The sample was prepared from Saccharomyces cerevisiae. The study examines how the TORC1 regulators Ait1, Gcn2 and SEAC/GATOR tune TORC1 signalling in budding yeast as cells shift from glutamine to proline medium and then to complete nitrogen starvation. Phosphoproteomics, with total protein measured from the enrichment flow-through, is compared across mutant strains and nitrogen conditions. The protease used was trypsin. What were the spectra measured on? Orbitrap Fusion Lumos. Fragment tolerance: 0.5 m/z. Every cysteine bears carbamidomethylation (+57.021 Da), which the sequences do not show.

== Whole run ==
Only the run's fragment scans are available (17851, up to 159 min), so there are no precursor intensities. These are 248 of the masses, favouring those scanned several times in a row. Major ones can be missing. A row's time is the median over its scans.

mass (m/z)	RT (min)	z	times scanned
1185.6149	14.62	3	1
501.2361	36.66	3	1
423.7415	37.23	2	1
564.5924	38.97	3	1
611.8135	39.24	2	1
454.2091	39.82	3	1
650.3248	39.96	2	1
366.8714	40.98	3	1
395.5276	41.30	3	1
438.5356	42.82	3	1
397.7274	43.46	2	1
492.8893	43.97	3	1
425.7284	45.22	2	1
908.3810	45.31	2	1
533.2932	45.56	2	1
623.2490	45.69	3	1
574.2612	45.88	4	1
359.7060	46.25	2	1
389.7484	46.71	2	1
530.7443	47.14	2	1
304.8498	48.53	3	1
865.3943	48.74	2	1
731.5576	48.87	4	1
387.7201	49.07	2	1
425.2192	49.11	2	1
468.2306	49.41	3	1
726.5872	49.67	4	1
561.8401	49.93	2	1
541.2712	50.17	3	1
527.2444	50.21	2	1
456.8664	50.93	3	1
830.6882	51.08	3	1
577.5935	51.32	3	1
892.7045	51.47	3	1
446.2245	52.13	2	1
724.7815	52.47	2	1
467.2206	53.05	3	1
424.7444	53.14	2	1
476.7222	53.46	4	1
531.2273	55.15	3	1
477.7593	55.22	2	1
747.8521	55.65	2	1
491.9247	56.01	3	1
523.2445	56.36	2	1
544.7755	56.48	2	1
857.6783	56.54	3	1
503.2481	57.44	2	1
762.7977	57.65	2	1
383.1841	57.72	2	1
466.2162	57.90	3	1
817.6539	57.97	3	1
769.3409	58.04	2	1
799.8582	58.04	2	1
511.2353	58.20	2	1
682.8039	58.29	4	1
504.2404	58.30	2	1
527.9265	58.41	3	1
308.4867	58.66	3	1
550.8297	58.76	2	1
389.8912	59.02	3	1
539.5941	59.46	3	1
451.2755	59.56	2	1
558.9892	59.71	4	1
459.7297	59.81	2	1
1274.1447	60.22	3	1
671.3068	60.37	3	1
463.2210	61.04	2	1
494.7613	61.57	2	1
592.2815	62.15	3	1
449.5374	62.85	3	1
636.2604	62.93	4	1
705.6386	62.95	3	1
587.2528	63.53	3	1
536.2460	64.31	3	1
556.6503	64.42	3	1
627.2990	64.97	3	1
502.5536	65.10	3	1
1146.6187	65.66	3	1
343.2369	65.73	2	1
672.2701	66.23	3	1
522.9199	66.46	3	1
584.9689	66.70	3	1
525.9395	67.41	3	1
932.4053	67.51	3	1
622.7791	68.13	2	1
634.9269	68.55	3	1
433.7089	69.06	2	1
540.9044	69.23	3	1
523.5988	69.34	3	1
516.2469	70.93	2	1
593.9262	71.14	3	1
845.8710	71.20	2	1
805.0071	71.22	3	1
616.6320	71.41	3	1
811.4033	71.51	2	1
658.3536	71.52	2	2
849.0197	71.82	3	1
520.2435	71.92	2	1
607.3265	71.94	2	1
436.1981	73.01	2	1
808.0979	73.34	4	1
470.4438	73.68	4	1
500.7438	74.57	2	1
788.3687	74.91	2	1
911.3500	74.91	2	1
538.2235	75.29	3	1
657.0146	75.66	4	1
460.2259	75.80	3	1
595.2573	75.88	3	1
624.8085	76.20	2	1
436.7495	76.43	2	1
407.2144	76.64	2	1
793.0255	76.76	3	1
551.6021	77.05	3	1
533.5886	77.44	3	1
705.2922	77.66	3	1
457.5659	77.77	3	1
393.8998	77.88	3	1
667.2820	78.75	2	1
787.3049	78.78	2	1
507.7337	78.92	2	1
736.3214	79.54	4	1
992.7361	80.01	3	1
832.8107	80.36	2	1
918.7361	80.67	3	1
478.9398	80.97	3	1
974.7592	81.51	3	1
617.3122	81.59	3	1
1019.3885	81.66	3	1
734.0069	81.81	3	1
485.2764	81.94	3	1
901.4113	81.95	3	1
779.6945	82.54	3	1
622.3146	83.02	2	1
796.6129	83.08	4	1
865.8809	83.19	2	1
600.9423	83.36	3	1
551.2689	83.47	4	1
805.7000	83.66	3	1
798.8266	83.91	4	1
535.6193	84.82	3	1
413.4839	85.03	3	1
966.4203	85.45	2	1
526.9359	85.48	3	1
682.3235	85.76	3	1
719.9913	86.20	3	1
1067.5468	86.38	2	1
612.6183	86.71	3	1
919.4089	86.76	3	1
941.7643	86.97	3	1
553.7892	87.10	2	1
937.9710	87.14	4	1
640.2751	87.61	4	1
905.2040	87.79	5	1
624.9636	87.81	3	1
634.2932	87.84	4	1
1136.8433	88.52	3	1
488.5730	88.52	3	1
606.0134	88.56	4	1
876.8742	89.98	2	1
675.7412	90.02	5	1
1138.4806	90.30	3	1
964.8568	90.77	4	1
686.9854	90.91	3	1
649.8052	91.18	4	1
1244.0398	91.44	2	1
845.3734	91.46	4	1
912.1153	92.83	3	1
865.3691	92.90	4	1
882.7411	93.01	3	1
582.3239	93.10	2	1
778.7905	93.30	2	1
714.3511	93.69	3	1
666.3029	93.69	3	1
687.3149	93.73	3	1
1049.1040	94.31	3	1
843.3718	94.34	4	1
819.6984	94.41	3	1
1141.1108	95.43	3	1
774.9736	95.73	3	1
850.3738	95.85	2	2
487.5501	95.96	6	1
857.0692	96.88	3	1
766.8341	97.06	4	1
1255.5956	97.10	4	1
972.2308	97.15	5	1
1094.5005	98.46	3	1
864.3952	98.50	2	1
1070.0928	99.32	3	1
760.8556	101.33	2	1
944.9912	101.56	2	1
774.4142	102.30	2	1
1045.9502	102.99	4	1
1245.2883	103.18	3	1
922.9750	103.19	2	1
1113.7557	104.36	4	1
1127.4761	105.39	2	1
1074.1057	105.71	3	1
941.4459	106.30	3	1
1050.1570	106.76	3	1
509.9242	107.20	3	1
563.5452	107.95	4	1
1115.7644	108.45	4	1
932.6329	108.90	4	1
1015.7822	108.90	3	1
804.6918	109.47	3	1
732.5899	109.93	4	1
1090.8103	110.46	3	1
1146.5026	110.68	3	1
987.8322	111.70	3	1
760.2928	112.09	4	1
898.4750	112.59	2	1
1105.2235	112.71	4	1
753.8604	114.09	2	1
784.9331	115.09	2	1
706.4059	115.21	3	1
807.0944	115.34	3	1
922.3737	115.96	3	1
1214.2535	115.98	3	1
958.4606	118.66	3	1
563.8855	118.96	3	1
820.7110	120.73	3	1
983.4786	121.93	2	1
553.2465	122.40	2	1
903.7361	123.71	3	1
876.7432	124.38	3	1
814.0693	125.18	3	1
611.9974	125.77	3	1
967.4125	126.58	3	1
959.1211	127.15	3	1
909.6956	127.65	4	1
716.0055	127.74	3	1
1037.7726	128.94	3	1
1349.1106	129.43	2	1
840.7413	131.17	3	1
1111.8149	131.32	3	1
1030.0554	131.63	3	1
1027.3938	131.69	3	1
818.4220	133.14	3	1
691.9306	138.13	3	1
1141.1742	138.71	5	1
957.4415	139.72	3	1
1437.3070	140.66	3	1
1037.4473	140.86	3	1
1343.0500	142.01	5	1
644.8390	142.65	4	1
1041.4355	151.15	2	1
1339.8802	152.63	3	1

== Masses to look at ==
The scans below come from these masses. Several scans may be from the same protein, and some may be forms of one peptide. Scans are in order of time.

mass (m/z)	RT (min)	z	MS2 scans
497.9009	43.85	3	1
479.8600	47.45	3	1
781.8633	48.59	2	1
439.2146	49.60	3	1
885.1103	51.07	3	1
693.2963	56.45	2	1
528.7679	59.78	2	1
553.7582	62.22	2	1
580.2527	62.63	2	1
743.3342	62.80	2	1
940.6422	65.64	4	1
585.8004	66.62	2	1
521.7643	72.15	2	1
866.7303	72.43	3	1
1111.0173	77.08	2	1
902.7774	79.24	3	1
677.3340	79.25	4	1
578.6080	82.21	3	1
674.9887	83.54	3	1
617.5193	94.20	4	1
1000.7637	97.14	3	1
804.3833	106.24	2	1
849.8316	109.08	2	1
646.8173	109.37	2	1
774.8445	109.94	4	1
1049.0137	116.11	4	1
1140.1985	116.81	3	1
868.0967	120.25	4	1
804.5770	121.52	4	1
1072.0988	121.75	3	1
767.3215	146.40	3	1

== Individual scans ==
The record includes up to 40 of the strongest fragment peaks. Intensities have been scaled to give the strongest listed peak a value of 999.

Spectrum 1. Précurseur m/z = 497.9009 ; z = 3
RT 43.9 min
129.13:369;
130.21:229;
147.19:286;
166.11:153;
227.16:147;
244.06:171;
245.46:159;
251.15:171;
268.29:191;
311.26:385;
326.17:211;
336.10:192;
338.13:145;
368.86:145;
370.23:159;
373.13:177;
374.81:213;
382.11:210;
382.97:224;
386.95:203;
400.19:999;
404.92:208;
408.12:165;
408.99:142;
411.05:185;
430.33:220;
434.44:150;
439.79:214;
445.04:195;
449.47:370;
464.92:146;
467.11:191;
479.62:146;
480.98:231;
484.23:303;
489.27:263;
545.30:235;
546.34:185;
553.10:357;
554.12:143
Interpretation: not identified

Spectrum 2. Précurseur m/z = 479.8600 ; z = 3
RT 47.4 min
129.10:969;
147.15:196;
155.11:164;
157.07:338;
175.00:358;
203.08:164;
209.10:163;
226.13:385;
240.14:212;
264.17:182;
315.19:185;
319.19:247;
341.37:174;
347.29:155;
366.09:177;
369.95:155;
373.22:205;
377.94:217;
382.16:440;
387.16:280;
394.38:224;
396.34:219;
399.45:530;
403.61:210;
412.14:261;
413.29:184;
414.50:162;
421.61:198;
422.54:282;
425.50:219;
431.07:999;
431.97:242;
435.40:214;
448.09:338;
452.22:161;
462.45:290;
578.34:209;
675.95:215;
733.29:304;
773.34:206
Interpretation: SDFEKSDT(+79.97)EGSR
Probability correct: 65%
Other contenders: SDFEKS(+79.97)DTEGSR (30%)
The doubt is over which residue is modified.
Fragment ions for the first candidate:
- y(1), 175.00
- y(3), 319.19
- y(4), 448.09
- y(5) 2+, 315.19
- y(11) 2+, 675.95
- b(2), 203.08
- y(1)-H2O, 157.07
- y(8)-H3PO4 2+ or y(4)-NH3, 431.07

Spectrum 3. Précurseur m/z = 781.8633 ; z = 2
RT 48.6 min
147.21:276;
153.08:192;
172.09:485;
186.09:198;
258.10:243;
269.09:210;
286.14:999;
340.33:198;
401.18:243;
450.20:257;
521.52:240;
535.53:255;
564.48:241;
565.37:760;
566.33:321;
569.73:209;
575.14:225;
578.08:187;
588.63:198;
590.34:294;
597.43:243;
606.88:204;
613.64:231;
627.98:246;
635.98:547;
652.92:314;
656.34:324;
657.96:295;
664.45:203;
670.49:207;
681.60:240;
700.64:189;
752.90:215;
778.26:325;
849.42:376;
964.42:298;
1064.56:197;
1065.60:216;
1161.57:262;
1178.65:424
Interpretation: NGNVNTNANVDDSTK
Probability correct: 99%
Fragment ions:
- y(1), 147.21
- y(4), 450.20
- y(5), 565.37
- y(6), 664.45
- y(7), 778.26
- y(8), 849.42
- y(10), 1064.56
- y(11), 1178.65
- b(2), 172.09
- b(3), 286.14
- y(11)-NH3, 1161.57
- b(3)-NH3, 269.09
- a(3), 258.10
- y(5) 13C, 566.33

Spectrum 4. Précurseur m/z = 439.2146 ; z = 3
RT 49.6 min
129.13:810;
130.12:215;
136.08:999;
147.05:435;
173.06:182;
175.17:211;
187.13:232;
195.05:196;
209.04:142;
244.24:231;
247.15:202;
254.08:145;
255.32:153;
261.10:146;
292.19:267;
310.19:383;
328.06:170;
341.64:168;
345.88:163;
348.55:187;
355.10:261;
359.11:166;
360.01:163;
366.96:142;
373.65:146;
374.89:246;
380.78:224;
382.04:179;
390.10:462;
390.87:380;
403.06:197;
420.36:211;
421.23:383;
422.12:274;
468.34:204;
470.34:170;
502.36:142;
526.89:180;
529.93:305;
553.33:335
Interpretation: YKVENEDQYK
Probability correct: 85%
Fragment ions:
- y(1), 147.05
- y(2), 310.19
- y(4), 553.33
- y(5) 2+, 341.64
- b(2), 292.19
- y(1)-H2O, 129.13
- b(4)-H2O, 502.36
- immonium Y, 136.08

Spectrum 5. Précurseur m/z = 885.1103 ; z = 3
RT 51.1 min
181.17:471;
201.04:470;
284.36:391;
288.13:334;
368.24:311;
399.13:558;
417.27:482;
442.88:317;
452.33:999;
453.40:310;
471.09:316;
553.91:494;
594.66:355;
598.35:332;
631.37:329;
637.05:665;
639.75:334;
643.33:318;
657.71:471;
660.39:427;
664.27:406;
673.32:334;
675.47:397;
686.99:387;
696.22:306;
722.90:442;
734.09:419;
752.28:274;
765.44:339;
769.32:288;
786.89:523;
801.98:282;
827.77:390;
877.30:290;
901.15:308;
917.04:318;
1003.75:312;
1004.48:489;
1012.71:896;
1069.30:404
Interpretation: ESAEVLPQQQQQHQQQNQAPAHK selected as M+1
Probability correct: 90%
Fragment ions:
- y(2), 284.36
- y(4), 452.33
- y(7), 765.44
- y(17) 2+, 1012.71
- y(18) 2+, 1069.30
- b(3), 288.13
- b(4), 417.27
- b(13) 2+, 752.28
- y(4) 13C, 453.40

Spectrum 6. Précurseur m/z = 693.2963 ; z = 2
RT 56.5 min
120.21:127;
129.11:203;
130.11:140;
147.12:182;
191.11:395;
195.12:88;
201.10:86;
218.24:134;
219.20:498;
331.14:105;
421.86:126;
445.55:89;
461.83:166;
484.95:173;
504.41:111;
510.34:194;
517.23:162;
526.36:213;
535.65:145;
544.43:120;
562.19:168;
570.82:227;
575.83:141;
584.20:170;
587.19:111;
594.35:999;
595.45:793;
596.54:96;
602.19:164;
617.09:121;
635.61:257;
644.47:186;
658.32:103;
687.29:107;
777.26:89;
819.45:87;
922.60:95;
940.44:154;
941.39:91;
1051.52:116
Interpretation: FAEGSGHSS(+79.97)DLAK
Probability correct: 60%
Other contenders: FAEGSGHS(+79.97)SDLAK (35%)
The doubt is over which residue is modified.
Fragment ions for the first candidate:
- y(1), 147.12
- y(2), 218.24
- y(3), 331.14
- b(2), 219.20
- y(1)-H2O, 129.11
- y(6)-H3PO4, 602.19
- y(7)-H2O, 819.45
- b(9)-H3PO4 2+, 421.86
- a(2), 191.11
- b(2)-H2O or y(2)-NH3, 201.10
- b(9) or y(10)-H3PO4, 940.44
- precursor-H3PO4 2+, 644.47

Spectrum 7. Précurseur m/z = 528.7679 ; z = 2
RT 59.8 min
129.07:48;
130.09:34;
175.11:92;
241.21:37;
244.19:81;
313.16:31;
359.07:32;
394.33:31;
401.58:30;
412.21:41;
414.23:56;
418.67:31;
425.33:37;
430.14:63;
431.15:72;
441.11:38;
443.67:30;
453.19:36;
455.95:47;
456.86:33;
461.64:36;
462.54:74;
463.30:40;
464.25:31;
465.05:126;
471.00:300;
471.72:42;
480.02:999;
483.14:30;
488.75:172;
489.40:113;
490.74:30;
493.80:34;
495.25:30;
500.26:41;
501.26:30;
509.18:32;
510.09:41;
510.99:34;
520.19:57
Interpretation: RSS(+79.97)TGLSLR
Probability correct: 35%
Other contenders: RSST(+79.97)GLSLR (20%); RSSTGLS(+79.97)LR (15%); RS(+79.97)STGLSLR (10%)
The doubt is over which residue is modified.
Fragment ions for the first candidate:
- y(1), 175.11
- b(2), 244.19
- b(3)-H3PO4, 313.16
- b(4)-H3PO4, 414.23
- b(4)-NH3, 495.25
- a(1), 129.07
- precursor-H3PO4 2+, 480.02

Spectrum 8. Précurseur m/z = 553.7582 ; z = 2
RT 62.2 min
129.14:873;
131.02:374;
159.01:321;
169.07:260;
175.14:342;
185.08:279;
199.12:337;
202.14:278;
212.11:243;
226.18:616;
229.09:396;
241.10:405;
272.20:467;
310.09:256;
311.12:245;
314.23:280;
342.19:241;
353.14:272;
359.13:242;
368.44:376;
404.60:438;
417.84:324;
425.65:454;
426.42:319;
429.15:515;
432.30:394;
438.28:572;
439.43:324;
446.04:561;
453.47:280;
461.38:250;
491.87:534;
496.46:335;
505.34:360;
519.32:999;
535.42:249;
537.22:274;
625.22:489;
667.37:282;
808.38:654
Interpretation: NNLQT(+79.97)PSPR
Probability correct: 55%
Other contenders: NNLQTPS(+79.97)PR (45%)
The doubt is over which residue is modified.
Fragment ions for the first candidate:
- y(1), 175.14
- y(2), 272.20
- y(3), 359.13
- b(2), 229.09
- b(3), 342.19
- y(6)-H3PO4, 667.37
- b(2)-NH3, 212.11
- a(3), 314.23

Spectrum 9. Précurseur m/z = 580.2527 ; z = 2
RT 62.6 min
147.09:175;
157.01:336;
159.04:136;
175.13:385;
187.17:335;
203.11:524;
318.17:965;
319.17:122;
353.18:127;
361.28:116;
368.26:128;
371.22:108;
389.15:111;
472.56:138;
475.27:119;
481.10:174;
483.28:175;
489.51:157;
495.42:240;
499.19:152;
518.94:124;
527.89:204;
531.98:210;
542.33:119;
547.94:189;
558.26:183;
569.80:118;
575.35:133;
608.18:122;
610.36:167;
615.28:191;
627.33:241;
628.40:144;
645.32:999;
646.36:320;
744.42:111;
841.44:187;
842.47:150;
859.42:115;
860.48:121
Interpretation: SDDVSS(+79.97)QTIK
Probability correct: 80%
Other contenders: SDDVS(+79.97)SQTIK (15%)
The doubt is over which residue is modified.
Fragment ions for the first candidate:
- y(1), 147.09
- y(3), 361.28
- y(4), 489.51
- y(7), 842.47
- b(2), 203.11
- b(3), 318.17
- y(6)-H3PO4, 645.32
- y(7)-H3PO4, 744.42
- y(8)-H3PO4, 859.42
- a(2), 175.13
- a(4), 389.15
- y(6)-H3PO4 13C, 646.36

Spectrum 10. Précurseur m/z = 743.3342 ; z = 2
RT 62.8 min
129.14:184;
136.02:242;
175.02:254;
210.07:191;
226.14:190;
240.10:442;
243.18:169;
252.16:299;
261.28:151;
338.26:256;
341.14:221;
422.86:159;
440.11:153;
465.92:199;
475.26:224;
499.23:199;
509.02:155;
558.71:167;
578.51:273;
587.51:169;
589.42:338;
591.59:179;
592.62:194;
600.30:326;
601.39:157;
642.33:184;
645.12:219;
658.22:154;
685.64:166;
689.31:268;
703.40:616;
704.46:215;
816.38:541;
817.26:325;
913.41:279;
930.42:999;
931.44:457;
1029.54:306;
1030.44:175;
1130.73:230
Interpretation: STS(+79.97)TVNLNNHYR
Probability correct: 60%
Other contenders: S(+79.97)TSTVNLNNHYR (25%); ST(+79.97)STVNLNNHYR (10%); STST(+79.97)VNLNNHYR (5%)
The doubt is over which residue is modified.
Fragment ions for the first candidate:
- y(1), 175.02
- y(2), 338.26
- y(3), 475.26
- y(4), 589.42
- y(5), 703.40
- y(6), 816.38
- y(7), 930.42
- y(7) 2+, 465.92
- y(8), 1029.54
- y(9), 1130.73
- y(10)-H3PO4 2+, 600.30
- b(9)-H3PO4 or y(7)-NH3, 913.41
- immonium Y, 136.02
- y(5) 13C, 704.46
- y(6) 13C, 817.26
- y(7) 13C, 931.44
- y(8) 13C, 1030.44

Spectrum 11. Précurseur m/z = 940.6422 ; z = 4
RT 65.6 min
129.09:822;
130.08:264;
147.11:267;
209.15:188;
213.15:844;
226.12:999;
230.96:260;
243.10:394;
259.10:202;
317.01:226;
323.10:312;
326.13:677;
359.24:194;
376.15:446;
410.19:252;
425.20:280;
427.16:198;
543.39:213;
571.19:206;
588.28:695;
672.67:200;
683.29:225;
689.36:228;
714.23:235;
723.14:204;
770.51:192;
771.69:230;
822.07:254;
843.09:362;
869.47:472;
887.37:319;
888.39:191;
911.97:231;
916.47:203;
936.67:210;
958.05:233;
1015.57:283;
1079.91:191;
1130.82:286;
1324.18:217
Interpretation: SDNKPDIVEEETEENKEDDSNNDKES(+79.97)TPDNDK
Probability correct: 45%
Other contenders: SDNKPDIVEEETEENKEDDS(+79.97)NNDKESTPDNDK (20%); SDNKPDIVEEET(+79.97)EENKEDDSNNDKESTPDNDK (10%); SDNKPDIVEEETEENKEDDSNNDKEST(+79.97)PDNDK (10%)
The doubt is over which residue is modified.
Fragment ions for the first candidate:
- y(1), 147.11
- y(3), 376.15
- y(5), 588.28
- y(6), 689.36
- b(3), 317.01
- b(7), 770.51
- b(8), 869.47
- b(23) 2+, 1324.18
- y(1)-H2O, 129.09
- y(3)-NH3, 359.24
- y(5)-NH3, 571.19
- y(9)-H3PO4, 1015.57
- b(4)-H2O, 427.16
- y(8)-H3PO4 or y(15) 2+, 887.37
- precursor-H3PO4 4+, 916.47

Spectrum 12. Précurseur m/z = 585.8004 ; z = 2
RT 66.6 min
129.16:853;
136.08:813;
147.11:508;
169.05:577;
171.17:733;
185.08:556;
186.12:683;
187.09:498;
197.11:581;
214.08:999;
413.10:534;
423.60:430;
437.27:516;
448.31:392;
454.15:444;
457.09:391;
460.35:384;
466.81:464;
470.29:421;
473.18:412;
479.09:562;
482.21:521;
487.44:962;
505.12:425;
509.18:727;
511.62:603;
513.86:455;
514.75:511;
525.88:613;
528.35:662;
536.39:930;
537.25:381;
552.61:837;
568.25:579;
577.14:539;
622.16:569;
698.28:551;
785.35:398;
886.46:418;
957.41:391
Interpretation: VNATYLCTTK
Probability correct: 99%
Fragment ions:
- y(1), 147.11
- y(4), 509.18
- y(5), 622.16
- y(6), 785.35
- y(7), 886.46
- y(8), 957.41
- y(9) 2+, 536.39
- b(2), 214.08
- y(1)-H2O, 129.16
- a(2), 186.12
- precursor-H2O 2+, 577.14
- immonium Y, 136.08

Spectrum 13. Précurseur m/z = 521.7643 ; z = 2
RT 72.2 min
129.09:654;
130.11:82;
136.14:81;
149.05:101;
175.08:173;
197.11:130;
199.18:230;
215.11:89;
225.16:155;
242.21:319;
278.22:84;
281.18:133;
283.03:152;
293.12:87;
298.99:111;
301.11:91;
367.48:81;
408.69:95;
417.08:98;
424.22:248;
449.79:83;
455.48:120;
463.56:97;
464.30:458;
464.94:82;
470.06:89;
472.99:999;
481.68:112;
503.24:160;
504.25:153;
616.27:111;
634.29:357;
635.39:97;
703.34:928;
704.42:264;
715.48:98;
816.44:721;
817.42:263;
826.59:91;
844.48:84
Interpretation: KLS(+79.97)MSQLR
Probability correct: 90%
Fragment ions:
- y(1), 175.08
- y(4), 503.24
- y(5), 634.29
- b(2), 242.21
- y(5)-H2O, 616.27
- y(6)-H3PO4, 703.34
- y(7)-H3PO4, 816.44
- b(2)-NH3, 225.16
- precursor-H3PO4 2+, 472.99
- y(5) 13C, 635.39
- y(6)-H3PO4 13C, 704.42
- y(7)-H3PO4 13C, 817.42

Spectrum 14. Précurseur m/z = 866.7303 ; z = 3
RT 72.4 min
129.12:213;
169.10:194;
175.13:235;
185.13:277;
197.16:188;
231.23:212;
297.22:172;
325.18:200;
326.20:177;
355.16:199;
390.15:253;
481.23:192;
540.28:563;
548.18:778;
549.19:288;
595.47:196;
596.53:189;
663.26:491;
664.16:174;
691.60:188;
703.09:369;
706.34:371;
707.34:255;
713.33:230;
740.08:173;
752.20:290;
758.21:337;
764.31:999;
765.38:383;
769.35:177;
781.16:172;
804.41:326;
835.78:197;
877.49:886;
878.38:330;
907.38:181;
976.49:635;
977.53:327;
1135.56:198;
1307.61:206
Interpretation: ENAGSNANATSSGSTDSAVITDGTSGAR
Probability correct: 90%
Fragment ions:
- y(1), 175.13
- y(4), 390.15
- y(6), 548.18
- y(7), 663.26
- y(8), 764.31
- y(9), 877.49
- y(10), 976.49
- b(8), 758.21
- b(4)-NH3, 355.16
- y(6) 13C, 549.19
- y(7) 13C, 664.16
- y(8) 13C, 765.38
- y(9) 13C, 878.38
- y(10) 13C, 977.53

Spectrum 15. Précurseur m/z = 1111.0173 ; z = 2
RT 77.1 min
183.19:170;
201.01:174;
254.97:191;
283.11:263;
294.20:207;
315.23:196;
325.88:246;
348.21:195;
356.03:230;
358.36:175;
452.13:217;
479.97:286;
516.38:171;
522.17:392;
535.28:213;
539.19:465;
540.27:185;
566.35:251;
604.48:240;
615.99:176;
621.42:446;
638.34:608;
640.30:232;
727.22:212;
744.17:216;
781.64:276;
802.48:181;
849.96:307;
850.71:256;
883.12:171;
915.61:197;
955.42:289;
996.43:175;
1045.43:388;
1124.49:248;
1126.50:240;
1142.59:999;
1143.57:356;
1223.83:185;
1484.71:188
Interpretation: NVS(+79.97)QGAVPSSAPPVSGGNYSHK selected as M+1
Probability correct: 70%
Other contenders: NVSQGAVPS(+79.97)SAPPVSGGNYSHK selected as M+1 (5%); NVSQGAVPSS(+79.97)APPVSGGNYSHK selected as M+1 (5%); NVSQGAVPSSAPPVSGGNYS(+79.97)HK selected as M+1 (5%)
The doubt is over which residue is modified.
Fragment ions for the first candidate:
- y(10), 1045.43
- y(11), 1142.59
- y(15), 1484.71
- b(5), 566.35
- y(4)-H2O, 516.38
- y(11)-H2O, 1124.49
- b(3)-H3PO4, 283.11
- b(6)-H3PO4, 539.19
- b(7)-H3PO4, 638.34
- b(6)-H3PO4 13C, 540.27
- y(11) 13C, 1143.57

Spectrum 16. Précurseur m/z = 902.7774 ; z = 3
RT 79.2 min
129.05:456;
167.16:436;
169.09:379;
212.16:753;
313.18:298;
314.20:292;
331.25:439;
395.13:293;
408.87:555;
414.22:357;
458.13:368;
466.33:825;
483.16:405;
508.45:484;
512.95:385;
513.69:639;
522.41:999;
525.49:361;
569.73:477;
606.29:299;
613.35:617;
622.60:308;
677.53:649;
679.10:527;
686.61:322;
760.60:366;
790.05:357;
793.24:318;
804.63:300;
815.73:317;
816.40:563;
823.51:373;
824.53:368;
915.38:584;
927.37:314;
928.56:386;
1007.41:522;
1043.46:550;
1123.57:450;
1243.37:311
Interpretation: PNTHTQHVQISEPNPVNTLST(+79.97)PSK
Probability correct: 80%
Other contenders: PNTHTQHVQISEPNPVNTLS(+79.97)TPSK (10%); PNTHTQHVQISEPNPVNT(+79.97)LSTPSK (5%)
The doubt is over which residue is modified.
Fragment ions for the first candidate:
- y(3), 331.25
- y(8), 927.37
- y(10), 1123.57
- b(2), 212.16
- b(3), 313.18
- b(7), 816.40
- b(7) 2+, 408.87
- b(8), 915.38
- b(9), 1043.46
- b(9) 2+, 522.41
- b(11) 2+, 622.60
- y(4)-H3PO4, 414.22
- y(9)-H3PO4, 928.56

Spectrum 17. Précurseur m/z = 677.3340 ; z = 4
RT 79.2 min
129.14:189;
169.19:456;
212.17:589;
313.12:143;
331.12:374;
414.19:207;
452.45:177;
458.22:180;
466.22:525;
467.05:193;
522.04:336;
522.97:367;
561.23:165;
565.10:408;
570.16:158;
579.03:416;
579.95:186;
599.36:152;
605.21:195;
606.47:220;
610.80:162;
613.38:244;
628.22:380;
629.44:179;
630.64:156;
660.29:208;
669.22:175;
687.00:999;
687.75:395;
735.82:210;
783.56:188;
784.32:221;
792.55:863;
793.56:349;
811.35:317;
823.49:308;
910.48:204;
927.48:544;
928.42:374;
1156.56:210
Interpretation: PNTHTQHVQISEPNPVNTLST(+79.97)PSK
Probability correct: 90%
Other contenders: PNTHTQHVQISEPNPVNTLS(+79.97)TPSK (10%)
The doubt is over which residue is modified.
Fragment ions for the first candidate:
- y(3), 331.12
- y(5), 599.36
- y(8), 927.48
- b(2), 212.17
- b(3), 313.12
- b(10), 1156.56
- b(10) 2+, 579.03
- b(12) 2+, 687.00
- b(13) 2+, 735.82
- b(14) 2+, 792.55
- b(15) 3+, 561.23
- y(1)-H2O, 129.14
- y(4)-H3PO4, 414.19
- y(8)-NH3, 910.48
- b(8) 2+ or b(12) 3+, 458.22
- b(14)-H2O 2+ or y(15)-H3PO4 2+, 783.56
- y(8) 13C, 928.42

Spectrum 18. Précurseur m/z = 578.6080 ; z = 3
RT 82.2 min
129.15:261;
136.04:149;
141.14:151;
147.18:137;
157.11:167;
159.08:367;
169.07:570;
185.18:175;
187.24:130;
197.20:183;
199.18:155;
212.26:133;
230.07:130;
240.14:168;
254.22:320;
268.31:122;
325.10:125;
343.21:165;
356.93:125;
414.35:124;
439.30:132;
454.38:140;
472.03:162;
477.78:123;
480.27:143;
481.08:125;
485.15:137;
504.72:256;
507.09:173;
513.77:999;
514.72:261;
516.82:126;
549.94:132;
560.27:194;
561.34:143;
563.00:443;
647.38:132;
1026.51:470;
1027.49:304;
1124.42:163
Interpretation: ASIAAPVPCS(+79.97)DLHSTK
Probability correct: 40%
Other contenders: ASIAAPVPCSDLHS(+79.97)TK (30%); ASIAAPVPCSDLHST(+79.97)K (15%)
The doubt is over which residue is modified.
Fragment ions for the first candidate:
- y(1), 147.18
- y(9), 1124.42
- y(9) 2+, 563.00
- b(2), 159.08
- b(4), 343.21
- b(5), 414.35
- y(1)-H2O, 129.15
- y(2)-H2O, 230.07
- y(9)-H3PO4, 1026.51
- y(9)-H3PO4 2+, 513.77
- y(12)-H3PO4 2+, 647.38
- b(2)-H2O, 141.14
- b(3)-H2O, 254.22
- b(4)-H2O, 325.10
- y(9)-H3PO4 13C, 1027.49

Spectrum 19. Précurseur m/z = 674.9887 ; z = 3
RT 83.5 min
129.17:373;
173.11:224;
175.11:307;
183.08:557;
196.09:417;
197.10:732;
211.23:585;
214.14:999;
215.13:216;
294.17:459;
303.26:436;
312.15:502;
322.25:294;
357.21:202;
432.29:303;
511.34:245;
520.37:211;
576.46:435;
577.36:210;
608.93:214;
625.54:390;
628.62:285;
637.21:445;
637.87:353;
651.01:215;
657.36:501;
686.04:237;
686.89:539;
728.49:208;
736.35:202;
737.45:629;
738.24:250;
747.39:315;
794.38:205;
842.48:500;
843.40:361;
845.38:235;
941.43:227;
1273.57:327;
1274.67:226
Interpretation: QLPLTVGCDSQS(+79.97)PKEQR
Probability correct: 90%
Other contenders: QLPLTVGCDS(+79.97)QSPKEQR (10%)
The doubt is over which residue is modified.
Fragment ions for the first candidate:
- y(1), 175.11
- y(2), 303.26
- y(3), 432.29
- y(5), 657.36
- y(8) 2+, 520.37
- y(8)-H3PO4, 941.43
- y(8)-H2O 2+, 511.34
- y(10)-H3PO4 2+, 608.93
- y(13)-H3PO4 2+, 737.45
- y(14)-H3PO4 2+, 794.38
- b(3)-NH3, 322.25
- b(14)-H3PO4 2+, 747.39
- a(2), 214.14
- y(15)-H3PO4 2+ or y(14) 2+, 842.48

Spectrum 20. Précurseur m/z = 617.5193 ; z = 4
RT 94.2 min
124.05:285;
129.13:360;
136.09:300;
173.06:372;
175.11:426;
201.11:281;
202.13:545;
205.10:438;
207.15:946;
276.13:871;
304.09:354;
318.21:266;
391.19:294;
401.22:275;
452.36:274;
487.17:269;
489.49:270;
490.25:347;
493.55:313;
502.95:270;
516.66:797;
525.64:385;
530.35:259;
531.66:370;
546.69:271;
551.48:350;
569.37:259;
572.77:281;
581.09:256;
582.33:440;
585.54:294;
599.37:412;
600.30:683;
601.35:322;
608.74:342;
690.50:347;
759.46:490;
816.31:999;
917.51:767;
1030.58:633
Interpretation: SFPLT(+79.97)QEEEHHGAVS(+79.97)PAVDTR
Probability correct: 45%
Other contenders: S(+79.97)FPLTQEEEHHGAVS(+79.97)PAVDTR (40%)
The doubt is over which residue is modified.
Fragment ions for the first candidate:
- y(1), 175.11
- y(2), 276.13
- y(3), 391.19
- y(4), 490.25
- y(11)-H3PO4 2+, 546.69
- a(2), 207.15
- a(3), 304.09

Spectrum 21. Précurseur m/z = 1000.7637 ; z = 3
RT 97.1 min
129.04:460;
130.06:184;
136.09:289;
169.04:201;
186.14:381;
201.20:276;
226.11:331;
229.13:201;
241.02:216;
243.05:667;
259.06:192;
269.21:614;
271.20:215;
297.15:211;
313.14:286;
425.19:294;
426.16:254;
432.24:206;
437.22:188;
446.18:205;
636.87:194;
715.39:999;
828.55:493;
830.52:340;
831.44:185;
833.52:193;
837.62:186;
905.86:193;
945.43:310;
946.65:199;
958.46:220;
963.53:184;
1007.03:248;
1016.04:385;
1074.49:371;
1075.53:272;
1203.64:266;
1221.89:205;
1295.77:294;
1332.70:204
Interpretation: ANGAEENSVDLEET(+79.97)EEEEDDGLIREK
Probability correct: 90%
Fragment ions:
- y(3), 432.24
- y(6), 715.39
- y(7), 830.52
- y(8), 945.43
- y(9), 1074.49
- y(10), 1203.64
- y(11), 1332.70
- b(2), 186.14
- b(3), 243.05
- y(1)-H2O, 129.04
- y(2)-NH3, 259.06
- y(14)-H3PO4 2+, 837.62
- y(16)-H3PO4 2+, 958.46
- y(17)-H3PO4 2+, 1016.04
- b(2)-NH3, 169.04
- b(3)-NH3, 226.11
- b(4)-NH3, 297.15
- b(5)-H2O, 425.19
- y(7) 13C, 831.44
- y(9) 13C, 1075.53

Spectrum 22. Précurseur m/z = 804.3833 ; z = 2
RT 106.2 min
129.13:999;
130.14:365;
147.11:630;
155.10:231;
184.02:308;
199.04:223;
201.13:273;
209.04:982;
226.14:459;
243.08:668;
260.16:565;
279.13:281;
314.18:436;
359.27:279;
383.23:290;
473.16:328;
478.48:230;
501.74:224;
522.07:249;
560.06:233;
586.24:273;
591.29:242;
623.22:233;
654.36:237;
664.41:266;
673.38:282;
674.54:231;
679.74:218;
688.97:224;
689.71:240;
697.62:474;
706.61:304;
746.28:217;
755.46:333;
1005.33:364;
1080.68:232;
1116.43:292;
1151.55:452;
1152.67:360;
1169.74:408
Interpretation: NKAS(+79.97)SSS(+79.97)LSLNVLK
Probability correct: 30%
Other contenders: NKAS(+79.97)S(+79.97)SSLSLNVLK (20%); NKASS(+79.97)SS(+79.97)LSLNVLK (15%); NKAS(+79.97)SS(+79.97)SLSLNVLK (10%)
The doubt is over which residue is modified.
Fragment ions for the first candidate:
- y(1), 147.11
- y(2), 260.16
- y(3), 359.27
- y(4), 473.16
- y(5), 586.24
- y(6), 673.38
- b(2), 243.08
- b(3), 314.18
- y(1)-H2O, 129.13
- b(2)-NH3, 226.14
- b(4)-H3PO4, 383.23
- b(9)-NH3, 1005.33
- b(11)-H3PO4, 1151.55
- precursor-H3PO4 2+, 755.46
- b(11)-H3PO4 13C, 1152.67

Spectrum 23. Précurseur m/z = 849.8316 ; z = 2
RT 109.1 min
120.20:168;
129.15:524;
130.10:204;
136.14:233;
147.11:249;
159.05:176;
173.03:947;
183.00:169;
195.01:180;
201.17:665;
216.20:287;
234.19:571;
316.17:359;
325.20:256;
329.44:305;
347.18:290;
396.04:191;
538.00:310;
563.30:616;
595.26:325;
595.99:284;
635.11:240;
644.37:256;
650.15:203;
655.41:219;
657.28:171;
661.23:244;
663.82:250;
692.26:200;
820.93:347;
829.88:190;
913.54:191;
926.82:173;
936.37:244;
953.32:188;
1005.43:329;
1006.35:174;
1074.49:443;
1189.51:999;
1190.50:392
Interpretation: ISIDS(+79.97)S(+79.97)DEESELSK
Probability correct: 65%
Other contenders: IS(+79.97)IDSS(+79.97)DEESELSK (20%); IS(+79.97)IDS(+79.97)SDEESELSK (10%)
The doubt is over which residue is modified.
Fragment ions for the first candidate:
- y(1), 147.11
- y(2), 234.19
- y(3), 347.18
- y(5), 563.30
- y(6), 692.26
- y(8), 936.37
- b(2), 201.17
- y(1)-H2O, 129.15
- y(2)-H2O, 216.20
- y(9)-H3PO4, 1005.43
- y(11)-H3PO4 2+, 644.37
- b(2)-H2O, 183.00
- a(2), 173.03
- y(9)-H3PO4 13C, 1006.35

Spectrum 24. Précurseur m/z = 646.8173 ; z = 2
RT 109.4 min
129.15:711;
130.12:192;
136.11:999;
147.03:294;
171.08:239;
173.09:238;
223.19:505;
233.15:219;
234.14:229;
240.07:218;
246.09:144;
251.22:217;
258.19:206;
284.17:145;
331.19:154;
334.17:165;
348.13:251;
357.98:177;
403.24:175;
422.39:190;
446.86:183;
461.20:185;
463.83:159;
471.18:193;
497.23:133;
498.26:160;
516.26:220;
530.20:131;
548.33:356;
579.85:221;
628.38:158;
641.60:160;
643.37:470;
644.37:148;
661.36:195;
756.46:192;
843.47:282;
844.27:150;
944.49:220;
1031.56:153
Interpretation: YSTSLLS(+79.97)LNSK
Probability correct: 45%
Other contenders: YSTS(+79.97)LLSLNSK (45%)
The doubt is over which residue is modified.
Fragment ions for the first candidate:
- y(1), 147.03
- y(2), 234.14
- y(3), 348.13
- y(4), 461.20
- y(8) 2+, 471.18
- y(1)-H2O, 129.15
- y(3)-NH3, 331.19
- y(5)-H3PO4, 530.20
- y(6)-H3PO4, 643.37
- y(7)-H3PO4, 756.46
- y(8)-H3PO4, 843.47
- y(8)-H3PO4 2+, 422.39
- y(9)-H3PO4, 944.49
- y(10)-H3PO4, 1031.56
- y(10)-H3PO4 2+, 516.26
- b(3)-H2O, 334.17
- a(2), 223.19
- y(6)-H3PO4 13C, 644.37
- y(8)-H3PO4 13C, 844.27

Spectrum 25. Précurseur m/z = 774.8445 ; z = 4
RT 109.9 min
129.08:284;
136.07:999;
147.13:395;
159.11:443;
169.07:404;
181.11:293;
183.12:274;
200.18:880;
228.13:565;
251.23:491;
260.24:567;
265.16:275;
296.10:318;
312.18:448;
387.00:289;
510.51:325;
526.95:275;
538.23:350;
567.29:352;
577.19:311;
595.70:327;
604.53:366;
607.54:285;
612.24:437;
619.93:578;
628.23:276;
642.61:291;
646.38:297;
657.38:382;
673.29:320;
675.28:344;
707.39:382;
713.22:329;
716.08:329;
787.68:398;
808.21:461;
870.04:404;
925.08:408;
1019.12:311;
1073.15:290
Interpretation: NLLTNTPVDYEYES(+79.97)DAEEEQGDKDIK selected as M+1
Probability correct: 75%
Other contenders: NLLTNTPVDY(+79.97)EYESDAEEEQGDKDIK selected as M+1 (5%); NLLTNTPVDYEY(+79.97)ESDAEEEQGDKDIK selected as M+1 (5%)
The doubt is over which residue is modified.
Fragment ions for the first candidate:
- y(1), 147.13
- y(2), 260.24
- y(6), 675.28
- b(2), 228.13
- b(6), 657.38
- y(1)-H2O, 129.08
- y(18)-H3PO4 2+, 1073.15
- a(2), 200.18
- immonium Y, 136.07

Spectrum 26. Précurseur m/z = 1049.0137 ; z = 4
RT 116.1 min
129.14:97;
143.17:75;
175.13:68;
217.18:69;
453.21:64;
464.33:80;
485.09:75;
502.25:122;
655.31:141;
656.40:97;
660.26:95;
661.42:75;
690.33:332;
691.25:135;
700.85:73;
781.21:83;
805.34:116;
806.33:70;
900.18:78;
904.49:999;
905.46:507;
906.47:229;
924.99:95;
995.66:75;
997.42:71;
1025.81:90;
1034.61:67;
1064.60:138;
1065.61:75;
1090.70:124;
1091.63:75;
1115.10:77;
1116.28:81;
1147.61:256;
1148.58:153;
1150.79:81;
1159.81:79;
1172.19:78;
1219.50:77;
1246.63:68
Interpretation: AVITNRPGSVS(+79.97)PIKS(+79.97)PTSNFTTNTTQSVGSVPFSAPTER
Probability correct: 20%
Other contenders: AVITNRPGSVSPIKS(+79.97)PTS(+79.97)NFTTNTTQSVGSVPFSAPTER (5%); AVITNRPGSVS(+79.97)PIKSPTS(+79.97)NFTTNTTQSVGSVPFSAPTER (5%)
The doubt is over which residue is modified.
Fragment ions for the first candidate:
- y(1), 175.13
- y(4), 502.25
- y(6), 660.26
- y(8), 904.49
- y(10), 1090.70
- y(11), 1147.61
- y(12), 1246.63
- b(6), 655.31
- b(10), 995.66
- b(19)-NH3 2+, 1025.81
- b(22)-H3PO4 2+, 1159.81
- a(2), 143.17
- y(8) 13C, 905.46
- y(10) 13C, 1091.63
- y(11) 13C, 1148.58

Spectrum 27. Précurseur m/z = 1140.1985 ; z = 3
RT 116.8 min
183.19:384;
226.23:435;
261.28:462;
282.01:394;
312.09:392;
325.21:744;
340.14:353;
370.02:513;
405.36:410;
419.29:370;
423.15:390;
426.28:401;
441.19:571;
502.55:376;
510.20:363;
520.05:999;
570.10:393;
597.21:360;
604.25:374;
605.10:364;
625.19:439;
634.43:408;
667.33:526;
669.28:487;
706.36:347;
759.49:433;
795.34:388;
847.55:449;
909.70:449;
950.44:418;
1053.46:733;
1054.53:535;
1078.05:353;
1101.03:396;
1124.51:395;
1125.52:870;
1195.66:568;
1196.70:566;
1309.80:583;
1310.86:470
Interpretation: SNSST(+79.97)PLNTVISTNNNSANINAAGSNQFTSANK
Probability correct: 30%
Other contenders: S(+79.97)NSSTPLNTVISTNNNSANINAAGSNQFTSANK (20%); SNSS(+79.97)TPLNTVISTNNNSANINAAGSNQFTSANK (10%); SNSSTPLNTVIS(+79.97)TNNNSANINAAGSNQFTSANK (5%)
The doubt is over which residue is modified.
Fragment ions for the first candidate:
- y(2), 261.28
- y(4), 419.29
- y(6), 667.33
- y(7), 795.34
- y(8), 909.70
- y(10), 1053.46
- y(11), 1124.51
- y(12), 1195.66
- y(13), 1309.80
- b(7)-H3PO4, 669.28
- y(10) 13C, 1054.53
- y(13) 13C, 1310.86

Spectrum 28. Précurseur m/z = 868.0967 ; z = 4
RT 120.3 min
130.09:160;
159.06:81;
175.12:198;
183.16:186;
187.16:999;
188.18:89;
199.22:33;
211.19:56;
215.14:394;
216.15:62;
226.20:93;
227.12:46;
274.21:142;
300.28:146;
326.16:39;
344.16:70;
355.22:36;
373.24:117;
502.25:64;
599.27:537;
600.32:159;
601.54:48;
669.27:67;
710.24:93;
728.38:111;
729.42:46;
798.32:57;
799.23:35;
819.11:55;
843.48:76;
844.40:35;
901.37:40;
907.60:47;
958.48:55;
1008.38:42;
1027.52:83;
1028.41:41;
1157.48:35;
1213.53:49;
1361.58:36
Interpretation: not identified

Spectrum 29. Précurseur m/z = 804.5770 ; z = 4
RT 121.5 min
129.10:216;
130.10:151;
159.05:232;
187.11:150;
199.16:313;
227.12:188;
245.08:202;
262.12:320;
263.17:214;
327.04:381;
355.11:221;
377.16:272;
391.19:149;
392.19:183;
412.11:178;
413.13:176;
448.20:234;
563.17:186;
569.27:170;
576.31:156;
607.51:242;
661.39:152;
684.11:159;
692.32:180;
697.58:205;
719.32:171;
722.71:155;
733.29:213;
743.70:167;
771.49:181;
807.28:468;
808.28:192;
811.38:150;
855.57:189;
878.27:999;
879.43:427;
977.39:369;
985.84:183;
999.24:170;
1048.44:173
Interpretation: LIQGLS(+79.97)DDDDAKS(+79.97)EQEFDAVADEDADDK selected as M+1
Probability correct: 90%
Fragment ions:
- y(2), 262.12
- y(3), 377.16
- y(4), 448.20
- y(5), 563.17
- y(7), 807.28
- y(8), 878.27
- y(9), 977.39
- y(10), 1048.44
- b(2), 227.12
- b(4), 412.11
- y(1)-H2O, 129.10
- y(2)-NH3, 245.08
- a(2), 199.16
- b(3) or b(7)-H3PO4 2+, 355.11
- b(6) or y(6), 692.32
- y(7) 13C, 808.28
- y(8) 13C, 879.43

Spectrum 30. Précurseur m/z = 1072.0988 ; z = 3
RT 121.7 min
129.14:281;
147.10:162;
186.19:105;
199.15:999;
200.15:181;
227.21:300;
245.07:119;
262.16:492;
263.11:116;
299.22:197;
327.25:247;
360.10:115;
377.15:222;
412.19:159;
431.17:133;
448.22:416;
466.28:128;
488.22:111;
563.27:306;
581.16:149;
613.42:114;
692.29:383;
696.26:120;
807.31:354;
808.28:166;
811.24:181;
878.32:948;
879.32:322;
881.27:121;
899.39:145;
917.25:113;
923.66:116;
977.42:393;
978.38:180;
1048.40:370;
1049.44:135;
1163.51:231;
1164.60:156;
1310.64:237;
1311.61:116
Interpretation: LIQGLS(+79.97)DDDDAKS(+79.97)EQEFDAVADEDADDK
Probability correct: 99%
Fragment ions:
- y(1), 147.10
- y(2), 262.16
- y(3), 377.15
- y(4), 448.22
- y(5), 563.27
- y(6), 692.29
- y(7), 807.31
- y(8), 878.32
- y(9), 977.42
- y(10), 1048.40
- y(11), 1163.51
- y(12), 1310.64
- b(2), 227.21
- b(4), 412.19
- y(1)-H2O, 129.14
- y(2)-NH3, 245.07
- y(3)-NH3, 360.10
- y(4)-NH3, 431.17
- a(2), 199.15
- a(3), 327.25
- y(7) 13C, 808.28
- y(8) 13C, 879.32
- y(9) 13C, 978.38
- y(10) 13C, 1049.44
- y(11) 13C, 1164.60
- y(12) 13C, 1311.61

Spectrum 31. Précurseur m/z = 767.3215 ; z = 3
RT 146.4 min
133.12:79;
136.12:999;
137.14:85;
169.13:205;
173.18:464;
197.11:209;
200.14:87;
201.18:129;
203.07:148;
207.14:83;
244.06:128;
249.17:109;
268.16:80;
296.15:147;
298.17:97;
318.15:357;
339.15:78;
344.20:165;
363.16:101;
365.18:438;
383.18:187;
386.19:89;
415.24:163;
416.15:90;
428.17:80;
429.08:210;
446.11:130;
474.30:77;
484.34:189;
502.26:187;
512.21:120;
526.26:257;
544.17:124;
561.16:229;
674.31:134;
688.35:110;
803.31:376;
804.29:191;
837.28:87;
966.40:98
Interpretation: SLPVFASADDYAQYLDQDS(+79.97)D
Probability correct: 70%
Other contenders: SLPVFAS(+79.97)ADDYAQYLDQDSD (10%)
The doubt is over which residue is modified.
Fragment ions for the first candidate:
- y(4), 544.17
- b(2), 201.18
- b(3), 298.17
- b(10) 2+, 502.26
- y(2)-H3PO4, 203.07
- y(3)-H3PO4, 318.15
- y(4)-H3PO4, 446.11
- y(5)-H3PO4, 561.16
- y(7)-H3PO4, 837.28
- a(2), 173.18
- b(5)-H2O or y(4)-H2O, 526.26
- y(6)-H3PO4 or b(13)-H2O 2+, 674.31
- immonium Y, 136.12

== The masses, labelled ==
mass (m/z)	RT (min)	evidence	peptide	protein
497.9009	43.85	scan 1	unknown	-
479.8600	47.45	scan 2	SDFEKSDT(+79.97)EGSR (site uncertain)	ABP140
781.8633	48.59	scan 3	NGNVNTNANVDDSTK	ABP140
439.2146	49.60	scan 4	YKVENEDQYK	COX6
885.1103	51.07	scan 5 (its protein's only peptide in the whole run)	ESAEVLPQQQQQHQQQNQAPAHK selected as M+1	HSE1 (rests on one peptide)
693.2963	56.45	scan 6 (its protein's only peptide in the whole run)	FAEGSGHSS(+79.97)DLAK (site uncertain)	SNG1 (rests on one peptide)
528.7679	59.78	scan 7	RSS(+79.97)TGLSLR (only a guess)	ALK1, if the peptide is right
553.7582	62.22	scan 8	NNLQT(+79.97)PSPR (site uncertain)	LRE1
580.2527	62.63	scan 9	SDDVSS(+79.97)QTIK (site uncertain)	SPT7
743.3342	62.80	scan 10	STS(+79.97)TVNLNNHYR (site uncertain)	HRK1
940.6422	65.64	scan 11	SDNKPDIVEEETEENKEDDSNNDKES(+79.97)TPDNDK (site uncertain)	HRK1
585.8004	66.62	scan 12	VNATYLCTTK	DUR1,2
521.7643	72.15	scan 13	KLS(+79.97)MSQLR	HRK1
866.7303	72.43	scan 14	ENAGSNANATSSGSTDSAVITDGTSGAR	MIT1
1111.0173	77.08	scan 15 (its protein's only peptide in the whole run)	NVS(+79.97)QGAVPSSAPPVSGGNYSHK selected as M+1 (site uncertain)	SEC3 (rests on one peptide)
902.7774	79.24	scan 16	PNTHTQHVQISEPNPVNTLST(+79.97)PSK (site uncertain)	LRE1
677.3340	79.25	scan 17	PNTHTQHVQISEPNPVNTLST(+79.97)PSK (site uncertain)	LRE1
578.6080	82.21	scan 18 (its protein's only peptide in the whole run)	ASIAAPVPCS(+79.97)DLHSTK (site uncertain)	ESBP6 (rests on one peptide)
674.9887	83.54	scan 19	QLPLTVGCDSQS(+79.97)PKEQR (site uncertain)	LRE1
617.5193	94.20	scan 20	SFPLT(+79.97)QEEEHHGAVS(+79.97)PAVDTR (site uncertain)	SPT7
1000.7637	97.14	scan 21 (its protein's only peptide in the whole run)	ANGAEENSVDLEET(+79.97)EEEEDDGLIREK	RLP7 (rests on one peptide)
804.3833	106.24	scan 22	NKAS(+79.97)SSS(+79.97)LSLNVLK (only a guess)	ALK1, if the peptide is right
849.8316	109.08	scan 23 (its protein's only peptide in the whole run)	ISIDS(+79.97)S(+79.97)DEESELSK (site uncertain)	PUF6 (rests on one peptide)
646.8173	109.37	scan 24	YSTSLLS(+79.97)LNSK (site uncertain)	ALK1
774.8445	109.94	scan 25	NLLTNTPVDYEYES(+79.97)DAEEEQGDKDIK selected as M+1 (site uncertain)	MAK21
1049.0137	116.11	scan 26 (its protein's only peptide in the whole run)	AVITNRPGSVS(+79.97)PIKS(+79.97)PTSNFTTNTTQSVGSVPFSAPTER (only a guess)	SEC3, if the peptide is right (rests on one peptide)
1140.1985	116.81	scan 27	SNSST(+79.97)PLNTVISTNNNSANINAAGSNQFTSANK (only a guess)	MIT1, if the peptide is right
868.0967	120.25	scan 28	unknown	-
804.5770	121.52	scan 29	LIQGLS(+79.97)DDDDAKS(+79.97)EQEFDAVADEDADDK selected as M+1	MAK21
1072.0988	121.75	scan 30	LIQGLS(+79.97)DDDDAKS(+79.97)EQEFDAVADEDADDK	MAK21
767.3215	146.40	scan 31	SLPVFASADDYAQYLDQDS(+79.97)D (site uncertain)	MAK21

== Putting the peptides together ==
- Scans 2 and 3: 2 peptides of tRNA(Thr) (cytosine(32)-N(3))-methyltransferase (ABP140, Q08641). These scans cover residues 230-244 and 321-332 of its 628 residues.
- Scans 8, 16, 17 and 19: 3 peptides of Laminarase-resistance protein LRE1 (LRE1, P25579). These scans cover residues 2-25, 106-114 and 265-281 of its 583 residues.
- Scans 9 and 20: 2 peptides of SAGA complex subunit SPT7 (SPT7, P35177). These scans cover residues 74-104 of its 1332 residues.
- Scans 10, 11 and 13: 3 peptides of Serine/threonine-protein kinase HRK1 (HRK1, Q08732). These scans cover residues 137-144, 158-169 and 503-534 of its 759 residues.
- Scans 25, 29, 30 and 31: 3 peptides of Ribosome biogenesis protein MAK21 (MAK21, Q12176). These scans cover residues 68-95, 697-722 and 1006-1025 of its 1025 residues.